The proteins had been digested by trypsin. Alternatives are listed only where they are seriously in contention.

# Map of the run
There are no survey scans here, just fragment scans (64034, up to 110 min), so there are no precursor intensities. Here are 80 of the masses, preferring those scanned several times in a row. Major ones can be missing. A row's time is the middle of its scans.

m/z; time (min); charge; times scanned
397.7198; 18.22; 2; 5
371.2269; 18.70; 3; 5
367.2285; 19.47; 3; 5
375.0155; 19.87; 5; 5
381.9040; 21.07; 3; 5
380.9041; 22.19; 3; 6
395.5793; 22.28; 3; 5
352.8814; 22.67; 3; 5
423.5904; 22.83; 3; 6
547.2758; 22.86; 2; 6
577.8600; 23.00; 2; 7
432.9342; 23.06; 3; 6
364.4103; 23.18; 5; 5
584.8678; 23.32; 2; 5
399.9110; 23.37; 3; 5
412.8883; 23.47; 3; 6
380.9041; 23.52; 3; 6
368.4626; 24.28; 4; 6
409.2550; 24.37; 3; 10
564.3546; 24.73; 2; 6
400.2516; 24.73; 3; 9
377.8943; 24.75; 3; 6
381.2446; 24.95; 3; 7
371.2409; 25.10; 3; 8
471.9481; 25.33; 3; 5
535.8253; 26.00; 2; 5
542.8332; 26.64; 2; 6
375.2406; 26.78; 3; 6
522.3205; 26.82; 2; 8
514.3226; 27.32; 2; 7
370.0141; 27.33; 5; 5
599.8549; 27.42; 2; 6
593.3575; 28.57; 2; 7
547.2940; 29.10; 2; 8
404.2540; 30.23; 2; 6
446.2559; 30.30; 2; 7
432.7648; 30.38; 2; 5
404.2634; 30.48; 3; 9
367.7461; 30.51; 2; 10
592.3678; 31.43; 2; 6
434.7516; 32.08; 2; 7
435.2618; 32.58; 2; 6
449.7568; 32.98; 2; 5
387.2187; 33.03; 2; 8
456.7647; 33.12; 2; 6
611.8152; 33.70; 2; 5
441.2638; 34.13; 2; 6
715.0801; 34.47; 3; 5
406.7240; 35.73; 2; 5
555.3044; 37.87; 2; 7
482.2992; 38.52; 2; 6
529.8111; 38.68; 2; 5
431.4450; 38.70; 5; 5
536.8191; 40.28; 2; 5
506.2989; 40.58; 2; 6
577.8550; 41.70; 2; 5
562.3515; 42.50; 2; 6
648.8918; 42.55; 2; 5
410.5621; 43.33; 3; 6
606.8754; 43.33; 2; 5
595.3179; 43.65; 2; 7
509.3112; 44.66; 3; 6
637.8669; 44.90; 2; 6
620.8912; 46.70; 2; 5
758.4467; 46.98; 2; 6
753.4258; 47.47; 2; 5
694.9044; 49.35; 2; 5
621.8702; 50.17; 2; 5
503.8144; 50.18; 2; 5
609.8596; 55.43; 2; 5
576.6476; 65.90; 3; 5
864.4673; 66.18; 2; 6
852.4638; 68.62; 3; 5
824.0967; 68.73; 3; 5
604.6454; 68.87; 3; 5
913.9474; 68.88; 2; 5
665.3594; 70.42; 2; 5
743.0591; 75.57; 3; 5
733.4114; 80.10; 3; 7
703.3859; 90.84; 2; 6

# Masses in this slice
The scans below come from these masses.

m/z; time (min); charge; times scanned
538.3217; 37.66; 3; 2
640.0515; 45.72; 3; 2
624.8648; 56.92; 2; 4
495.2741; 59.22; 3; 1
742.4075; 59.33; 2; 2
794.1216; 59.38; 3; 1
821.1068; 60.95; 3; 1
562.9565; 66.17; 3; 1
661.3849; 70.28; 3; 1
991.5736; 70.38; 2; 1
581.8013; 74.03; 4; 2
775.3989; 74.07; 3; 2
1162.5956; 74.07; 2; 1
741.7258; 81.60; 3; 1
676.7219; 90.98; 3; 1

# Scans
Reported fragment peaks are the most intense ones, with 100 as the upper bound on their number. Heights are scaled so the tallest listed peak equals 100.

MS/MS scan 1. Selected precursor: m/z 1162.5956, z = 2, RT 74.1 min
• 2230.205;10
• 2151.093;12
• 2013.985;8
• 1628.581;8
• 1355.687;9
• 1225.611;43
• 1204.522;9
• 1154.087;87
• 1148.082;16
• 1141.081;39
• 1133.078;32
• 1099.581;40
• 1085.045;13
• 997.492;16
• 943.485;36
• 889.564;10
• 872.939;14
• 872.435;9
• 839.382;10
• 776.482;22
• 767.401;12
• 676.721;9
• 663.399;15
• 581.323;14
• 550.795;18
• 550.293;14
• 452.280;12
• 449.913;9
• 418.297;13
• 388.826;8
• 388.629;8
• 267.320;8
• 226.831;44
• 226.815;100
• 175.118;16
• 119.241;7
Peak identities: y1 at 175.118; y9 at 943.485; y10 at 1099.581; y10++ at 550.293; y15++ at 872.435; b1 at 452.280; b2 at 581.323; b3 at 767.401; b5 at 997.492; b7 at 1225.611; precursor-NH3++ at 1154.087; y10++ 13C at 550.795; y15++ 13C at 872.939
Peptide: [TMTpro]-FEWTEIDRPSLGSPTER [fairly high]

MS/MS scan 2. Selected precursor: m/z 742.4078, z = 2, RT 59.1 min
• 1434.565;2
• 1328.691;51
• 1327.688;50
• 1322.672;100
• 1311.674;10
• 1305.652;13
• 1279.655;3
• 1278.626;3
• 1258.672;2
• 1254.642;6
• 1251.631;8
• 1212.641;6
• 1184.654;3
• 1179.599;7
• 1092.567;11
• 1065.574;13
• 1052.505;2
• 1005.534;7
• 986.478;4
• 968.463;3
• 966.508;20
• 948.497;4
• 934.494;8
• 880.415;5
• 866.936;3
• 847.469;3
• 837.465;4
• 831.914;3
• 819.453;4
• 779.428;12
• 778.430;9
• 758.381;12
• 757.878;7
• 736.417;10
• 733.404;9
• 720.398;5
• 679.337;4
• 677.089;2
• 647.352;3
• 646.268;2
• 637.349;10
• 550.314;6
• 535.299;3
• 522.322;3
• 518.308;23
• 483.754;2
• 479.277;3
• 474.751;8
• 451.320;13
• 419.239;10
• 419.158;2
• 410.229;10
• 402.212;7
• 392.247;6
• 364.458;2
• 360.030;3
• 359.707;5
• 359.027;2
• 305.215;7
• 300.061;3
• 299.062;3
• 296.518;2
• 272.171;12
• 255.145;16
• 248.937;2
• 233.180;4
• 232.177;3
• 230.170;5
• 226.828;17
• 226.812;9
Peak identities: y2 at 272.171; y3 at 419.239; y4 at 518.308; y5 at 647.352; y7 at 847.469; y8 at 934.494; y9 at 1005.534; y10 at 1092.567; b1 at 392.247; b2 at 479.277; b3 at 550.314; b4 at 637.349; b5 at 736.417; b6 at 837.465; b7 at 966.508; b8 at 1065.574; b9 at 1212.641; y2-NH3 at 255.145; y3-NH3 at 402.212; b6-H2O at 819.453; b7-H2O at 948.497; a3 at 522.322; a9 at 1184.654; precursor-H2O++ at 733.404; cleaved tag at 305.215
Peptide: [TMTpro]-SSASVTEVFPR [high]

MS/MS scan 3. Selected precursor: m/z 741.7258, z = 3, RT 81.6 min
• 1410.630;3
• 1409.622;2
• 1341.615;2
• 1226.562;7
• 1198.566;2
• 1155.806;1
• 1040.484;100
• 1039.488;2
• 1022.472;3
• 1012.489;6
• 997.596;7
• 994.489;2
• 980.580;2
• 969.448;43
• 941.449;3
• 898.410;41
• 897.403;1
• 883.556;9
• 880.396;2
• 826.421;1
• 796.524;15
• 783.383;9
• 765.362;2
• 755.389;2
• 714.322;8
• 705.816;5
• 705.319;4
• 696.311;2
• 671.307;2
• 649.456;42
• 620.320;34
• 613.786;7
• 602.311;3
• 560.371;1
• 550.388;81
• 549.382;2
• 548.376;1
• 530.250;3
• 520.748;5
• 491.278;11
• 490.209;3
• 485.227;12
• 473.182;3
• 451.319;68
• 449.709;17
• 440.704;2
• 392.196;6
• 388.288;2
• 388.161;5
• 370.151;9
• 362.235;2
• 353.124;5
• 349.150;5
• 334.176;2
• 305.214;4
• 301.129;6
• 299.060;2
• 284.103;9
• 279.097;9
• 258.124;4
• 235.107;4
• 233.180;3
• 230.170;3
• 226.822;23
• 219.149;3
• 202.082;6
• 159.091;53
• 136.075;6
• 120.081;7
Peak identities: y1 at 451.319; y2 at 550.388; y3 at 649.456; y4 at 796.524; y5 at 883.556; y6 at 997.596; b1 at 362.235; b2 at 491.278; b3 at 620.320; b4 at 783.383; b5 at 898.410; b6 at 969.448; b7 at 1040.484; b8 at 1226.562; y6-NH3 at 980.580; b3-H2O at 602.311; b5-H2O at 880.396; b7-H2O at 1022.472; b10-H2O at 1409.622; a4 at 755.389; a6 at 941.449; a7 at 1012.489; a8 at 1198.566; NS internal at 202.082; SF internal at 235.107; AW internal at 258.124; YD internal at 279.097; WN internal at 301.129; SFV internal at 334.176; NSF internal at 349.150; WNS-H2O internal at 370.151; WNS internal at 388.161; immonium F at 120.081; immonium Y at 136.075; immonium W at 159.091; cleaved tag at 305.214; b10-H2O 13C at 1410.630
Peptide: [TMTpro]-GEEYDAAWNSFVVK[TMTpro] [high]

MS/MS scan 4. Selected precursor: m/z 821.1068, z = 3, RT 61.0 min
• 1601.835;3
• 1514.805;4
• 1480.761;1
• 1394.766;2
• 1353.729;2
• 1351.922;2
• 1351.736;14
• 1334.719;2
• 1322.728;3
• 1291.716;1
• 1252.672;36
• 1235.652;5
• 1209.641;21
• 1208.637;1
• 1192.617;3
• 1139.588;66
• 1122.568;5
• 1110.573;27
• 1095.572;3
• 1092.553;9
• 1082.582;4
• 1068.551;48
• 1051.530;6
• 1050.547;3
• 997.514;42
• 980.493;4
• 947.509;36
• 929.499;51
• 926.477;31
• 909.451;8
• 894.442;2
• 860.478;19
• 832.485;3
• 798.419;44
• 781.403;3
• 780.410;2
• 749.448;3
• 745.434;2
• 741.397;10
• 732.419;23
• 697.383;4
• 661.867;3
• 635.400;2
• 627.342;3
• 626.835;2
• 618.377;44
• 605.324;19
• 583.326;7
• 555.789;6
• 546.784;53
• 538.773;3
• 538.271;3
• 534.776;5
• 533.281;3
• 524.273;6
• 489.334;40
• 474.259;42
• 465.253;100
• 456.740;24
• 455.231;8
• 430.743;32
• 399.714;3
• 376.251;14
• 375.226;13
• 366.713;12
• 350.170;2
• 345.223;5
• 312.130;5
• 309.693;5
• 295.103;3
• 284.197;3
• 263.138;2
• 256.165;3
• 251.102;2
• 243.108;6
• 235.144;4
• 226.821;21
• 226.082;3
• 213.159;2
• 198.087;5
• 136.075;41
Peak identities: y3 at 345.223; y5 at 583.326; y7 at 741.397; y8 at 798.419; y8++ at 399.714; y9 at 926.477; y10 at 997.514; y11 at 1068.551; y11++ at 534.776; y12 at 1139.588; y13 at 1252.672; y13++ at 626.835; y14 at 1351.736; y15 at 1514.805; y16 at 1601.835; b1 at 376.251; b2 at 489.334; b3 at 618.377; b4 at 732.419; b5 at 860.478; b6 at 947.509; b7 at 1110.573; b8 at 1209.641; b9 at 1322.728; y8-H2O at 780.410; y9-NH3 at 909.451; y9-NH3++ at 455.231; y10-NH3 at 980.493; y11-H2O at 1050.547; y11-NH3 at 1051.530; y12-NH3 at 1122.568; y13-NH3 at 1235.652; y14-NH3 at 1334.719; b6-H2O at 929.499; b7-H2O at 1092.553; b8-NH3 at 1192.617; a5 at 832.485; a7 at 1082.582; VI internal at 213.159; YV-CO internal at 235.144; NQ internal at 243.108; SY internal at 251.102; IAA internal at 256.165; YV internal at 263.138; VIA internal at 284.197; SYV internal at 350.170; immonium Y at 136.075; y13++ 13C at 627.342
Peptide: [TMTpro]-AIENQSYVIAAAQGGTHTGLR [high]

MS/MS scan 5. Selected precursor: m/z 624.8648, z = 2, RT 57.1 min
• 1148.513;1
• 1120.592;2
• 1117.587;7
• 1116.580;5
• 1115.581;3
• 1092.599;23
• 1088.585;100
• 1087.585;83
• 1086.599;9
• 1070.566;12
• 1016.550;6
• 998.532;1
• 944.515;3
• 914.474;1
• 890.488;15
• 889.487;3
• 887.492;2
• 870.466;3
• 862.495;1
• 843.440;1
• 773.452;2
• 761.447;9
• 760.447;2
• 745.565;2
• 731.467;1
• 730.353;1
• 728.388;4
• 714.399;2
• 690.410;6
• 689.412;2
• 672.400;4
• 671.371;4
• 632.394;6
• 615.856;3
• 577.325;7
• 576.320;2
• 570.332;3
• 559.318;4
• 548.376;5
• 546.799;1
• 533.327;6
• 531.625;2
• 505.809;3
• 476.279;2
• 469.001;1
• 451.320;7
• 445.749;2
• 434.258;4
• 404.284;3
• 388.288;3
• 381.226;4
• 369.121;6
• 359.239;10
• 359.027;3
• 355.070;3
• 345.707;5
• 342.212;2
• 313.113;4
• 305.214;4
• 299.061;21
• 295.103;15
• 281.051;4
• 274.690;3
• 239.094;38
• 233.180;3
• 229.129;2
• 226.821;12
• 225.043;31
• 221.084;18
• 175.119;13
Peak identities: y1 at 175.119; y3 at 359.239; y5 at 559.318; y6 at 672.400; y7 at 773.452; y8 at 887.492; b2 at 476.279; b3 at 577.325; b4 at 690.410; b5 at 761.447; b6 at 890.488; y2-NH3 at 229.129; y3-NH3 at 342.212; y8-NH3 at 870.466; a6 at 862.495; precursor-H2O++ at 615.856; cleaved tag at 305.214
Peptide: [TMTpro]-GNTLAELAR [fairly high]

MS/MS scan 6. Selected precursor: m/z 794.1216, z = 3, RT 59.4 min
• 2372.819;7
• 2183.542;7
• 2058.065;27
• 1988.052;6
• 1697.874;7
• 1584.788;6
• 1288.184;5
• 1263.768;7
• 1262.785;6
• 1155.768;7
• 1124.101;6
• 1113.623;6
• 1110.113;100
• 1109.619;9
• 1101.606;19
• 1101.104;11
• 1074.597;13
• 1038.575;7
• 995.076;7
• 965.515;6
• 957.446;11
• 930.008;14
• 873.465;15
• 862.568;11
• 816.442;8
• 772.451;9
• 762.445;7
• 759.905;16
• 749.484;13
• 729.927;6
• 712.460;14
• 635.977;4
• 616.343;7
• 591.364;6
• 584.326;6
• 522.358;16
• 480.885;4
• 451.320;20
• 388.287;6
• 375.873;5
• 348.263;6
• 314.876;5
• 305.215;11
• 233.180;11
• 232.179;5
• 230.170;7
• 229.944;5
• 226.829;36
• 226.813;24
Peak identities: y1 at 451.320; y2 at 522.358; y4 at 749.484; y5 at 862.568; y7++ at 712.460; b6 at 957.446; b8++ at 759.905; b9++ at 816.442; b10++ at 873.465; b11++ at 930.008; cleaved tag at 305.215
Peptide: [TMTpro]-SGYTEDEK[TMTpro]LNIAK[TMTpro] [high]

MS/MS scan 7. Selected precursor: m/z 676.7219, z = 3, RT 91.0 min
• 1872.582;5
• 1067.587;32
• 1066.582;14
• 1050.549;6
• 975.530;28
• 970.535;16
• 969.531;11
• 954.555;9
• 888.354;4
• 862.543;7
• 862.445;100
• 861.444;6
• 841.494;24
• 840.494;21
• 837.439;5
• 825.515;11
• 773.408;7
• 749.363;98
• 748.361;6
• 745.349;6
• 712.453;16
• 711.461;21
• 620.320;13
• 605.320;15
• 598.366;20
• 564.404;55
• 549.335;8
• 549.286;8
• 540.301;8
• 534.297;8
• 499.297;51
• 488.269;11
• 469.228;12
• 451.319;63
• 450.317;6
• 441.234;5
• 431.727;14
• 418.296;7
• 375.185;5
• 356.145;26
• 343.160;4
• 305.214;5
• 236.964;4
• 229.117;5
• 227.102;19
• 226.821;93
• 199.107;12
Peak identities: y1 at 451.319; y2 at 564.404; y4 at 825.515; y5 at 954.555; b2 at 549.286; b3 at 620.320; b4 at 749.363; b5 at 862.445; b6 at 975.530; VE internal at 229.117; VEN internal at 343.160; cleaved tag at 305.214
Peptide: [TMTpro]-EDAELIVENFLK[TMTpro] [high]

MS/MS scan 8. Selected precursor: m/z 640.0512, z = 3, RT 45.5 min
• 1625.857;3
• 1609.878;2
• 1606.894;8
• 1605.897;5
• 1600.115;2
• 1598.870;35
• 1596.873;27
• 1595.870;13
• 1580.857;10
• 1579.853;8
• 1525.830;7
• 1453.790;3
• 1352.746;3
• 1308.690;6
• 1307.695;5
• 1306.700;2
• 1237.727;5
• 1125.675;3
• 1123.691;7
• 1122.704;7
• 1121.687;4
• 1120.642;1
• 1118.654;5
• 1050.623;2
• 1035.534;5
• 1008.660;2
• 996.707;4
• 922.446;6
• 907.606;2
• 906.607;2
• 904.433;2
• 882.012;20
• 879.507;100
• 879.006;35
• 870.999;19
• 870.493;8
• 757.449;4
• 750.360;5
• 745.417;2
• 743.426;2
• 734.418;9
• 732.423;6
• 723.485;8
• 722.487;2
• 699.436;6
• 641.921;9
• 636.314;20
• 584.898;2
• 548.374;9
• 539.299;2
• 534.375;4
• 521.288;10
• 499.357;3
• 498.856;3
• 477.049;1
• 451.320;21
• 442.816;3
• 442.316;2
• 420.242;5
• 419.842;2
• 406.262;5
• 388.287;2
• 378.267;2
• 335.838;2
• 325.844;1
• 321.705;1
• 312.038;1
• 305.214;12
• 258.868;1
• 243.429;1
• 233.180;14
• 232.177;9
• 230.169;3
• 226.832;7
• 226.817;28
Peak identities: y1 at 451.320; y2++ at 442.316; y3 at 996.707; y3++ at 498.856; y4++ at 534.375; y5++ at 584.898; y6++ at 641.921; y7++ at 699.436; b1 at 406.262; b2 at 521.288; b3 at 636.314; b4 at 750.360; b6 at 922.446; b7 at 1035.534; b8++ at 734.418; b6-H2O at 904.433; a1 at 378.267; cleaved tag at 305.214; y3++ 13C at 499.357
Peptide: [TMTpro]-TDN[Deamidated]NTALK[TMTpro]K[TMTpro] [high]

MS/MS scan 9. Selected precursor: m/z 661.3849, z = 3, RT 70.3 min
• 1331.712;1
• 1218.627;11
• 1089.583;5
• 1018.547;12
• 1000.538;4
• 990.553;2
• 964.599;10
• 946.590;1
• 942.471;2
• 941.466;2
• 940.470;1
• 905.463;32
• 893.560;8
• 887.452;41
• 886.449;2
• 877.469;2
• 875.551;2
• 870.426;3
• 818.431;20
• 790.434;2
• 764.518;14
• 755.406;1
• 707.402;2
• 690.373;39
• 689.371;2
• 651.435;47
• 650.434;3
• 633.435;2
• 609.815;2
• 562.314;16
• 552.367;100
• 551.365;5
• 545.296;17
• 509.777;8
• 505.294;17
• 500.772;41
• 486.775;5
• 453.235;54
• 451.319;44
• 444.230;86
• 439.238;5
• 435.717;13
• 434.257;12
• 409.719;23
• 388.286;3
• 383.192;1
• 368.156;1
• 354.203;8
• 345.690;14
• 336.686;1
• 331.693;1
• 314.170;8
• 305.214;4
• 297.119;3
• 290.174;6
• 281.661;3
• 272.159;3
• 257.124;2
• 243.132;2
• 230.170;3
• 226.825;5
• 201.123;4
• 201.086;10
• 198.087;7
Peak identities: y1 at 451.319; y2 at 552.367; y3 at 651.435; y4 at 764.518; y5 at 893.560; y6 at 964.599; b1 at 434.257; b2 at 505.294; b3 at 562.314; b4 at 690.373; b5 at 818.431; b6 at 905.463; b7 at 1018.547; b8 at 1089.583; b9 at 1218.627; b10 at 1331.712; y5-H2O at 875.551; y6-H2O at 946.590; b6-H2O at 887.452; b7-H2O at 1000.538; a5 at 790.434; a6 at 877.469; a7 at 990.553; AE internal at 201.086; SI internal at 201.123; EL internal at 243.132; QQ internal at 257.124; SIA internal at 272.159; IAE internal at 314.170; cleaved tag at 305.214
Peptide: [TMTpro]-EAGQQSIAELVTK[TMTpro] [high]

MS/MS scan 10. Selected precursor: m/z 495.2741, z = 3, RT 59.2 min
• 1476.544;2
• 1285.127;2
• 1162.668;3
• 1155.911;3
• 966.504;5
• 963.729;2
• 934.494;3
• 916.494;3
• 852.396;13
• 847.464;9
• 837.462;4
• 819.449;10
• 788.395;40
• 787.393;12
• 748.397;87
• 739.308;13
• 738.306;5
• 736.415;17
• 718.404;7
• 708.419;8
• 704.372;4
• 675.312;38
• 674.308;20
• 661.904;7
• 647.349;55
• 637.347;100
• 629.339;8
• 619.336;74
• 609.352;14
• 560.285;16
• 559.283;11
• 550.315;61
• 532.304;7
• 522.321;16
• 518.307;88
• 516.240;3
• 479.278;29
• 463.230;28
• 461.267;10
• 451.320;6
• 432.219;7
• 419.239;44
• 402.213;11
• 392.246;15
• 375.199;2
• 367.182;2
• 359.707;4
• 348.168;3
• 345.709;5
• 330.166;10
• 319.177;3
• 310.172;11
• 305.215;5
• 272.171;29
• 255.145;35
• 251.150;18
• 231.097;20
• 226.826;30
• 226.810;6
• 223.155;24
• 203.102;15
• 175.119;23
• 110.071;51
Same neutral mass as scan 2, at another charge and at about the same time. Recurring here: scan 2's b6, b7, y2, y3, y4, y5, y7 and y8.
Peak identities: y1 at 175.119; y2 at 272.171; y3 at 419.239; y4 at 518.307; y5 at 647.349; y6 at 748.397; y7 at 847.464; y8 at 934.494; b1 at 392.246; b2 at 479.278; b3 at 550.315; b4 at 637.347; b5 at 736.415; b6 at 837.462; b7 at 966.504; y2-NH3 at 255.145; y3-NH3 at 402.213; y5-H2O at 629.339; y8-H2O at 916.494; b2-H2O at 461.267; b3-H2O at 532.304; b4-H2O at 619.336; b5-H2O at 718.404; b6-H2O at 819.449; a3 at 522.321; a4 at 609.352; a5 at 708.419; TE-CO internal at 203.102; TE internal at 231.097; VTE internal at 330.166; cleaved tag at 305.215
Peptide: [TMTpro]-SSASVTEVFPR [high]

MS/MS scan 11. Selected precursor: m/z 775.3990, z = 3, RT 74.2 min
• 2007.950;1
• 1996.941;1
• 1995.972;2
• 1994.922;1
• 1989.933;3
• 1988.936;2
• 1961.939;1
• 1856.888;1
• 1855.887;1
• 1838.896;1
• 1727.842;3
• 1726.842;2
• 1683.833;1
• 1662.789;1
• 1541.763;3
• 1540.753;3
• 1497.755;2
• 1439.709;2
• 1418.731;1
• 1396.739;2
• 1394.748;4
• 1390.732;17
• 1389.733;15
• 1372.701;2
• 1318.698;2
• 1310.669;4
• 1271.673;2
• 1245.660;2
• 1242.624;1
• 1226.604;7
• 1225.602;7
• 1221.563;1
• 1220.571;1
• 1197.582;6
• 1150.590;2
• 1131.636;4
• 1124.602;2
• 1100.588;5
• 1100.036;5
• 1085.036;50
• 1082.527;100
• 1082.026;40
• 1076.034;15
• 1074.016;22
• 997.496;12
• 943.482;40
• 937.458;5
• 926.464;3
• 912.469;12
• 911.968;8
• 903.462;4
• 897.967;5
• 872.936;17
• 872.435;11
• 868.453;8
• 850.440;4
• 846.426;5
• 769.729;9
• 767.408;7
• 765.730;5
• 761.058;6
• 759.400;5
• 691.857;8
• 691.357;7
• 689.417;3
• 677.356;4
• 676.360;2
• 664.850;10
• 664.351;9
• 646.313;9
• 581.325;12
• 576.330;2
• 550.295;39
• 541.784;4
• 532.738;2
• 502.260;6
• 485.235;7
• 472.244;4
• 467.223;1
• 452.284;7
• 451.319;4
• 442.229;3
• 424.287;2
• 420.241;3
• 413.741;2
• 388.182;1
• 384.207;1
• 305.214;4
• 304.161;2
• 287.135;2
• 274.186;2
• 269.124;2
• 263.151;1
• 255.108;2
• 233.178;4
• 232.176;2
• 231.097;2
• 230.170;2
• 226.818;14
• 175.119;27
Same neutral mass as scan 1, at another charge and at about the same time. Recurring here: that scan's b2, b3, b5, b7, y1, y9, y10++ and y15++.
Peak identities: y1 at 175.119; y2 at 304.161; y4 at 502.260; y6 at 646.313; y7 at 759.400; y8 at 846.426; y9 at 943.482; y9++ at 472.244; y10++ at 550.295; y12++ at 664.351; y15++ at 872.435; b1 at 452.284; b2 at 581.325; b3 at 767.408; b4 at 868.453; b5 at 997.496; b7 at 1225.602; b8++ at 691.357; b13++ at 911.968; y2-NH3 at 287.135; y3-NH3 at 388.182; y4-NH3 at 485.235; y9-NH3 at 926.464; y10-NH3++ at 541.784; y11-NH3 at 1197.582; y12-NH3 at 1310.669; y13-NH3 at 1439.709; y14-NH3 at 1540.753; y15-NH3 at 1726.842; y16-NH3 at 1855.887; b4-H2O at 850.440; b13-NH3++ at 903.462; a1 at 424.287; precursor-NH3+++ at 769.729; PSLGS internal at 442.229; cleaved tag at 305.214; y12++ 13C at 664.850; b8++ 13C at 691.857; y15++ 13C at 872.936; b13++ 13C at 912.469; b7 13C at 1226.604; y14-NH3 13C at 1541.763; y15-NH3 13C at 1727.842; y16-NH3 13C at 1856.888
Peptide: [TMTpro]-FEWTEIDRPSLGSPTER [high]

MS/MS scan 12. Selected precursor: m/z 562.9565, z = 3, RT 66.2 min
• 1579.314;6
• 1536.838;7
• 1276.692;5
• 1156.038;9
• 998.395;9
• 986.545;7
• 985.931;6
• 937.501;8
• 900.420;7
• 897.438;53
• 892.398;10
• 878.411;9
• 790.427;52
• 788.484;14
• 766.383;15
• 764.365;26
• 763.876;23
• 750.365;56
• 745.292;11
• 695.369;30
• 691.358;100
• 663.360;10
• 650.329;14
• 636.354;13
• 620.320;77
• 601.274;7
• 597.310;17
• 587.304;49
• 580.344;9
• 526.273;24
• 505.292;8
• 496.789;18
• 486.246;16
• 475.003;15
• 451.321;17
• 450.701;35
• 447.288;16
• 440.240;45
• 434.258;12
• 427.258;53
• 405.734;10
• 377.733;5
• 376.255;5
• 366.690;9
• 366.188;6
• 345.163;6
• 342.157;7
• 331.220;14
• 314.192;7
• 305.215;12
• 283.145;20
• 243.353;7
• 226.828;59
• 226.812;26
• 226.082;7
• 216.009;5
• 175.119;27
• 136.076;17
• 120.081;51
Peak identities: y1 at 175.119; y4 at 440.240; y5 at 587.304; y6 at 750.365; y7 at 897.438; b1 at 434.258; b2 at 505.292; b3 at 620.320; b4 at 691.358; b5 at 790.427; b6 at 937.501; y3-NH3 at 366.188; a4 at 663.360; FGH internal at 342.157; immonium F at 120.081; immonium Y at 136.076; cleaved tag at 305.215
Peptide: [TMTpro]-EADAVFYFGHAR [high]

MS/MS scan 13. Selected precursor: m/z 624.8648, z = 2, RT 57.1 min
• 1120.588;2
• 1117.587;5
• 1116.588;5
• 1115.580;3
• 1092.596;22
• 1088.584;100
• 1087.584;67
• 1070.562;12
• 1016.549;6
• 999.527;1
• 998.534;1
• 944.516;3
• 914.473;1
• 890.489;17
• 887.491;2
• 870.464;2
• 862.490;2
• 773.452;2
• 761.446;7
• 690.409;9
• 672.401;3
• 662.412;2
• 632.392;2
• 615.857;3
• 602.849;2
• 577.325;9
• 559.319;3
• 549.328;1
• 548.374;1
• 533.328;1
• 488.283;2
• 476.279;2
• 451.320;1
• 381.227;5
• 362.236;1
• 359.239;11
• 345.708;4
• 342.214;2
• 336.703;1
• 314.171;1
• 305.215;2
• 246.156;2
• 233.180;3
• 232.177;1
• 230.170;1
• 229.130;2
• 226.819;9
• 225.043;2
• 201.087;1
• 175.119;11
The same precursor as scan 5 and at about the same time. Shared peaks include scan 5's b5, b6, y1, y3, y5, y6, y7 and y8.
Peak identities: y1 at 175.119; y2 at 246.156; y3 at 359.239; y4 at 488.283; y5 at 559.319; y6 at 672.401; y6++ at 336.703; y7 at 773.452; y8 at 887.491; b1 at 362.236; b2 at 476.279; b3 at 577.325; b4 at 690.409; b5 at 761.446; b6 at 890.489; y2-NH3 at 229.130; y3-NH3 at 342.214; y8-NH3 at 870.464; a3 at 549.328; a4 at 662.412; a6 at 862.490; precursor-H2O++ at 615.857; LAE internal at 314.171; cleaved tag at 305.215
Peptide: [TMTpro]-GNTLAELAR [high]

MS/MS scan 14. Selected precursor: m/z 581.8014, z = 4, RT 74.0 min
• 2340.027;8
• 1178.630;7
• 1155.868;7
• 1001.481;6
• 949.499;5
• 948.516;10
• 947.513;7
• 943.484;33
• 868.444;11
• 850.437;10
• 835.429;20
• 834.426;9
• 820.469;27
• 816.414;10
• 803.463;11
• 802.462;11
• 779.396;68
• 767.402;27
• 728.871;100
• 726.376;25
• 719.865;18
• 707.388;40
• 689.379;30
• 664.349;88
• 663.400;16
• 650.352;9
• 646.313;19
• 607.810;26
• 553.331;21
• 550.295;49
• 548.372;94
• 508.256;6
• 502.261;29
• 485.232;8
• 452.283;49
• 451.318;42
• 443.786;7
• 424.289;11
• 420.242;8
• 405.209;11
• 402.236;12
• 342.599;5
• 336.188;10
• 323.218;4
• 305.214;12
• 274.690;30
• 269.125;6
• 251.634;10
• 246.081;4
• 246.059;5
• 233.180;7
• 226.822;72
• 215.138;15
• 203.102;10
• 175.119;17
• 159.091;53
The same neutral mass as scan 1, at another charge and at about the same time. The peaks in common include that scan's b1, b3, y1, y9 and y10++.
Peak identities: y1 at 175.119; y3 at 405.209; y4 at 502.261; y4++ at 251.634; y6 at 646.313; y9 at 943.484; y10++ at 550.295; y11++ at 607.810; y12++ at 664.349; y13++ at 728.871; y14++ at 779.396; b1 at 452.283; b3 at 767.402; b4 at 868.444; y4-NH3 at 485.232; y13-H2O++ at 719.865; b4-H2O at 850.437; a1 at 424.289; a2 at 553.331; immonium W at 159.091; cleaved tag at 305.214
Peptide: [TMTpro]-FEWTEIDRPSLGSPTER [high]

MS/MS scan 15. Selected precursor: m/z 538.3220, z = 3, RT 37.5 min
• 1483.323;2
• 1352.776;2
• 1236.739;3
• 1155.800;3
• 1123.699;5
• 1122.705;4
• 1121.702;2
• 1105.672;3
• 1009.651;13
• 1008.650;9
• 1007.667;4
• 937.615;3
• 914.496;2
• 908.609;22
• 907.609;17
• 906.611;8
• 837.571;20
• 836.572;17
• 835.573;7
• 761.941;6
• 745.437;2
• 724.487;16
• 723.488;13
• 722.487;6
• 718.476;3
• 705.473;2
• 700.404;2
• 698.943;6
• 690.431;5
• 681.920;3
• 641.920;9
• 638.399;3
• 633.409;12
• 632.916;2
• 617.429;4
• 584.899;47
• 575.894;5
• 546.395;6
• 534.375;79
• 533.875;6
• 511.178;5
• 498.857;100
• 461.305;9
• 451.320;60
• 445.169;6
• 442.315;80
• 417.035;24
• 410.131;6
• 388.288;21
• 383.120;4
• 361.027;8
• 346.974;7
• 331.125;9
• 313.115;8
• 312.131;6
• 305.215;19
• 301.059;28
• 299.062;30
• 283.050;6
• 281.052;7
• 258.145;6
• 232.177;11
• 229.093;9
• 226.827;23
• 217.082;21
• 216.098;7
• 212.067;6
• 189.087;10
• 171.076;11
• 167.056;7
Relative to scan 8, this peptide measures about 305.19 Da lighter. The peaks in common include scan 8's y1, y2++, y3++, y4++, y5++ and y6++. Shifted by that mass: scan 8's b3 to 331.125, b4 to 445.169.
Peak identities: y1 at 451.320; y2++ at 442.315; y3++ at 498.857; y4++ at 534.375; y5++ at 584.899; y6++ at 641.920; y7++ at 698.943; b2 at 217.082; b3 at 331.125; b4 at 445.169; y5-H2O++ at 575.894; y6-H2O++ at 632.916; y6-NH3++ at 633.409; y7-NH3++ at 690.431; b3-H2O at 313.115; a2 at 189.087; NT internal at 216.098; NN internal at 229.093; LK[TMTpro] internal at 546.395; ALK[TMTpro] internal at 617.429; TALK[TMTpro] internal at 718.476; cleaved tag at 305.215
Peptide: TDNNTALK[TMTpro]K[TMTpro] [high]

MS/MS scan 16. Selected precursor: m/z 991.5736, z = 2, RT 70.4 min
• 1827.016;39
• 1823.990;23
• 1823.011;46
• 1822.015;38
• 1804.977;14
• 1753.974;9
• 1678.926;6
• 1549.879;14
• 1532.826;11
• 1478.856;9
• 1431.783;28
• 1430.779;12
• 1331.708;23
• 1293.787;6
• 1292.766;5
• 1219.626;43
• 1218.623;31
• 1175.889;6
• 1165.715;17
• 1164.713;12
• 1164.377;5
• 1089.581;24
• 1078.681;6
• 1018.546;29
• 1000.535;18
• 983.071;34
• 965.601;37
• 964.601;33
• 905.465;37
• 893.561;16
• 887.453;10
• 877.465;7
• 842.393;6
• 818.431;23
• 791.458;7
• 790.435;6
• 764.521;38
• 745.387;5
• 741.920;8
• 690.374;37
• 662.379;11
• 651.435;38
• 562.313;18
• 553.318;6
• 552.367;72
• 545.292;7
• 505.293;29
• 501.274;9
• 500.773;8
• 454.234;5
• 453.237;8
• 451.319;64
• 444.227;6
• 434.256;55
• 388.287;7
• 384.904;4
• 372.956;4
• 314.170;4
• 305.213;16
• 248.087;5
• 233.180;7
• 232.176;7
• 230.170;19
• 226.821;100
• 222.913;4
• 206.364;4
Same neutral mass as scan 9, at another charge and at about the same time. Recurring here: scan 9's b9, b10, y1, y2, y3, y4, y5 and y6.
Peak identities: y1 at 451.319; y2 at 552.367; y3 at 651.435; y4 at 764.521; y5 at 893.561; y6 at 964.601; y8 at 1164.713; y9 at 1292.766; b1 at 434.256; b2 at 505.293; b3 at 562.313; b4 at 690.374; b5 at 818.431; b6 at 905.465; b7 at 1018.546; b8 at 1089.581; b9 at 1218.623; b10 at 1331.708; b11 at 1430.779; b6-H2O at 887.453; b7-H2O at 1000.535; a4 at 662.379; a5 at 790.435; a6 at 877.465; IAE internal at 314.170; cleaved tag at 305.213; y6 13C at 965.601; y8 13C at 1165.715; b9 13C at 1219.626
Peptide: [TMTpro]-EAGQQSIAELVTK[TMTpro] [high]

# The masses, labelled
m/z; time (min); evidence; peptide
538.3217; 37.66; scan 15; TDNNTALK[TMTpro]K[TMTpro]
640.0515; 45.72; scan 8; [TMTpro]-TDN[Deamidated]NTALK[TMTpro]K[TMTpro]
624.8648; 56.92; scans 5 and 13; [TMTpro]-GNTLAELAR
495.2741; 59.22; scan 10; [TMTpro]-SSASVTEVFPR
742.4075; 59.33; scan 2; [TMTpro]-SSASVTEVFPR
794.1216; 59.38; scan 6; [TMTpro]-SGYTEDEK[TMTpro]LNIAK[TMTpro]
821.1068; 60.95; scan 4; [TMTpro]-AIENQSYVIAAAQGGTHTGLR
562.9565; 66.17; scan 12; [TMTpro]-EADAVFYFGHAR
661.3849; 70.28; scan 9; [TMTpro]-EAGQQSIAELVTK[TMTpro]
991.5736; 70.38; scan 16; [TMTpro]-EAGQQSIAELVTK[TMTpro]
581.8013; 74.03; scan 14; [TMTpro]-FEWTEIDRPSLGSPTER
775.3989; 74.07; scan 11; [TMTpro]-FEWTEIDRPSLGSPTER
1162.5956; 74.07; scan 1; [TMTpro]-FEWTEIDRPSLGSPTER
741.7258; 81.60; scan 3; [TMTpro]-GEEYDAAWNSFVVK[TMTpro]
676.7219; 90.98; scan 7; [TMTpro]-EDAELIVENFLK[TMTpro]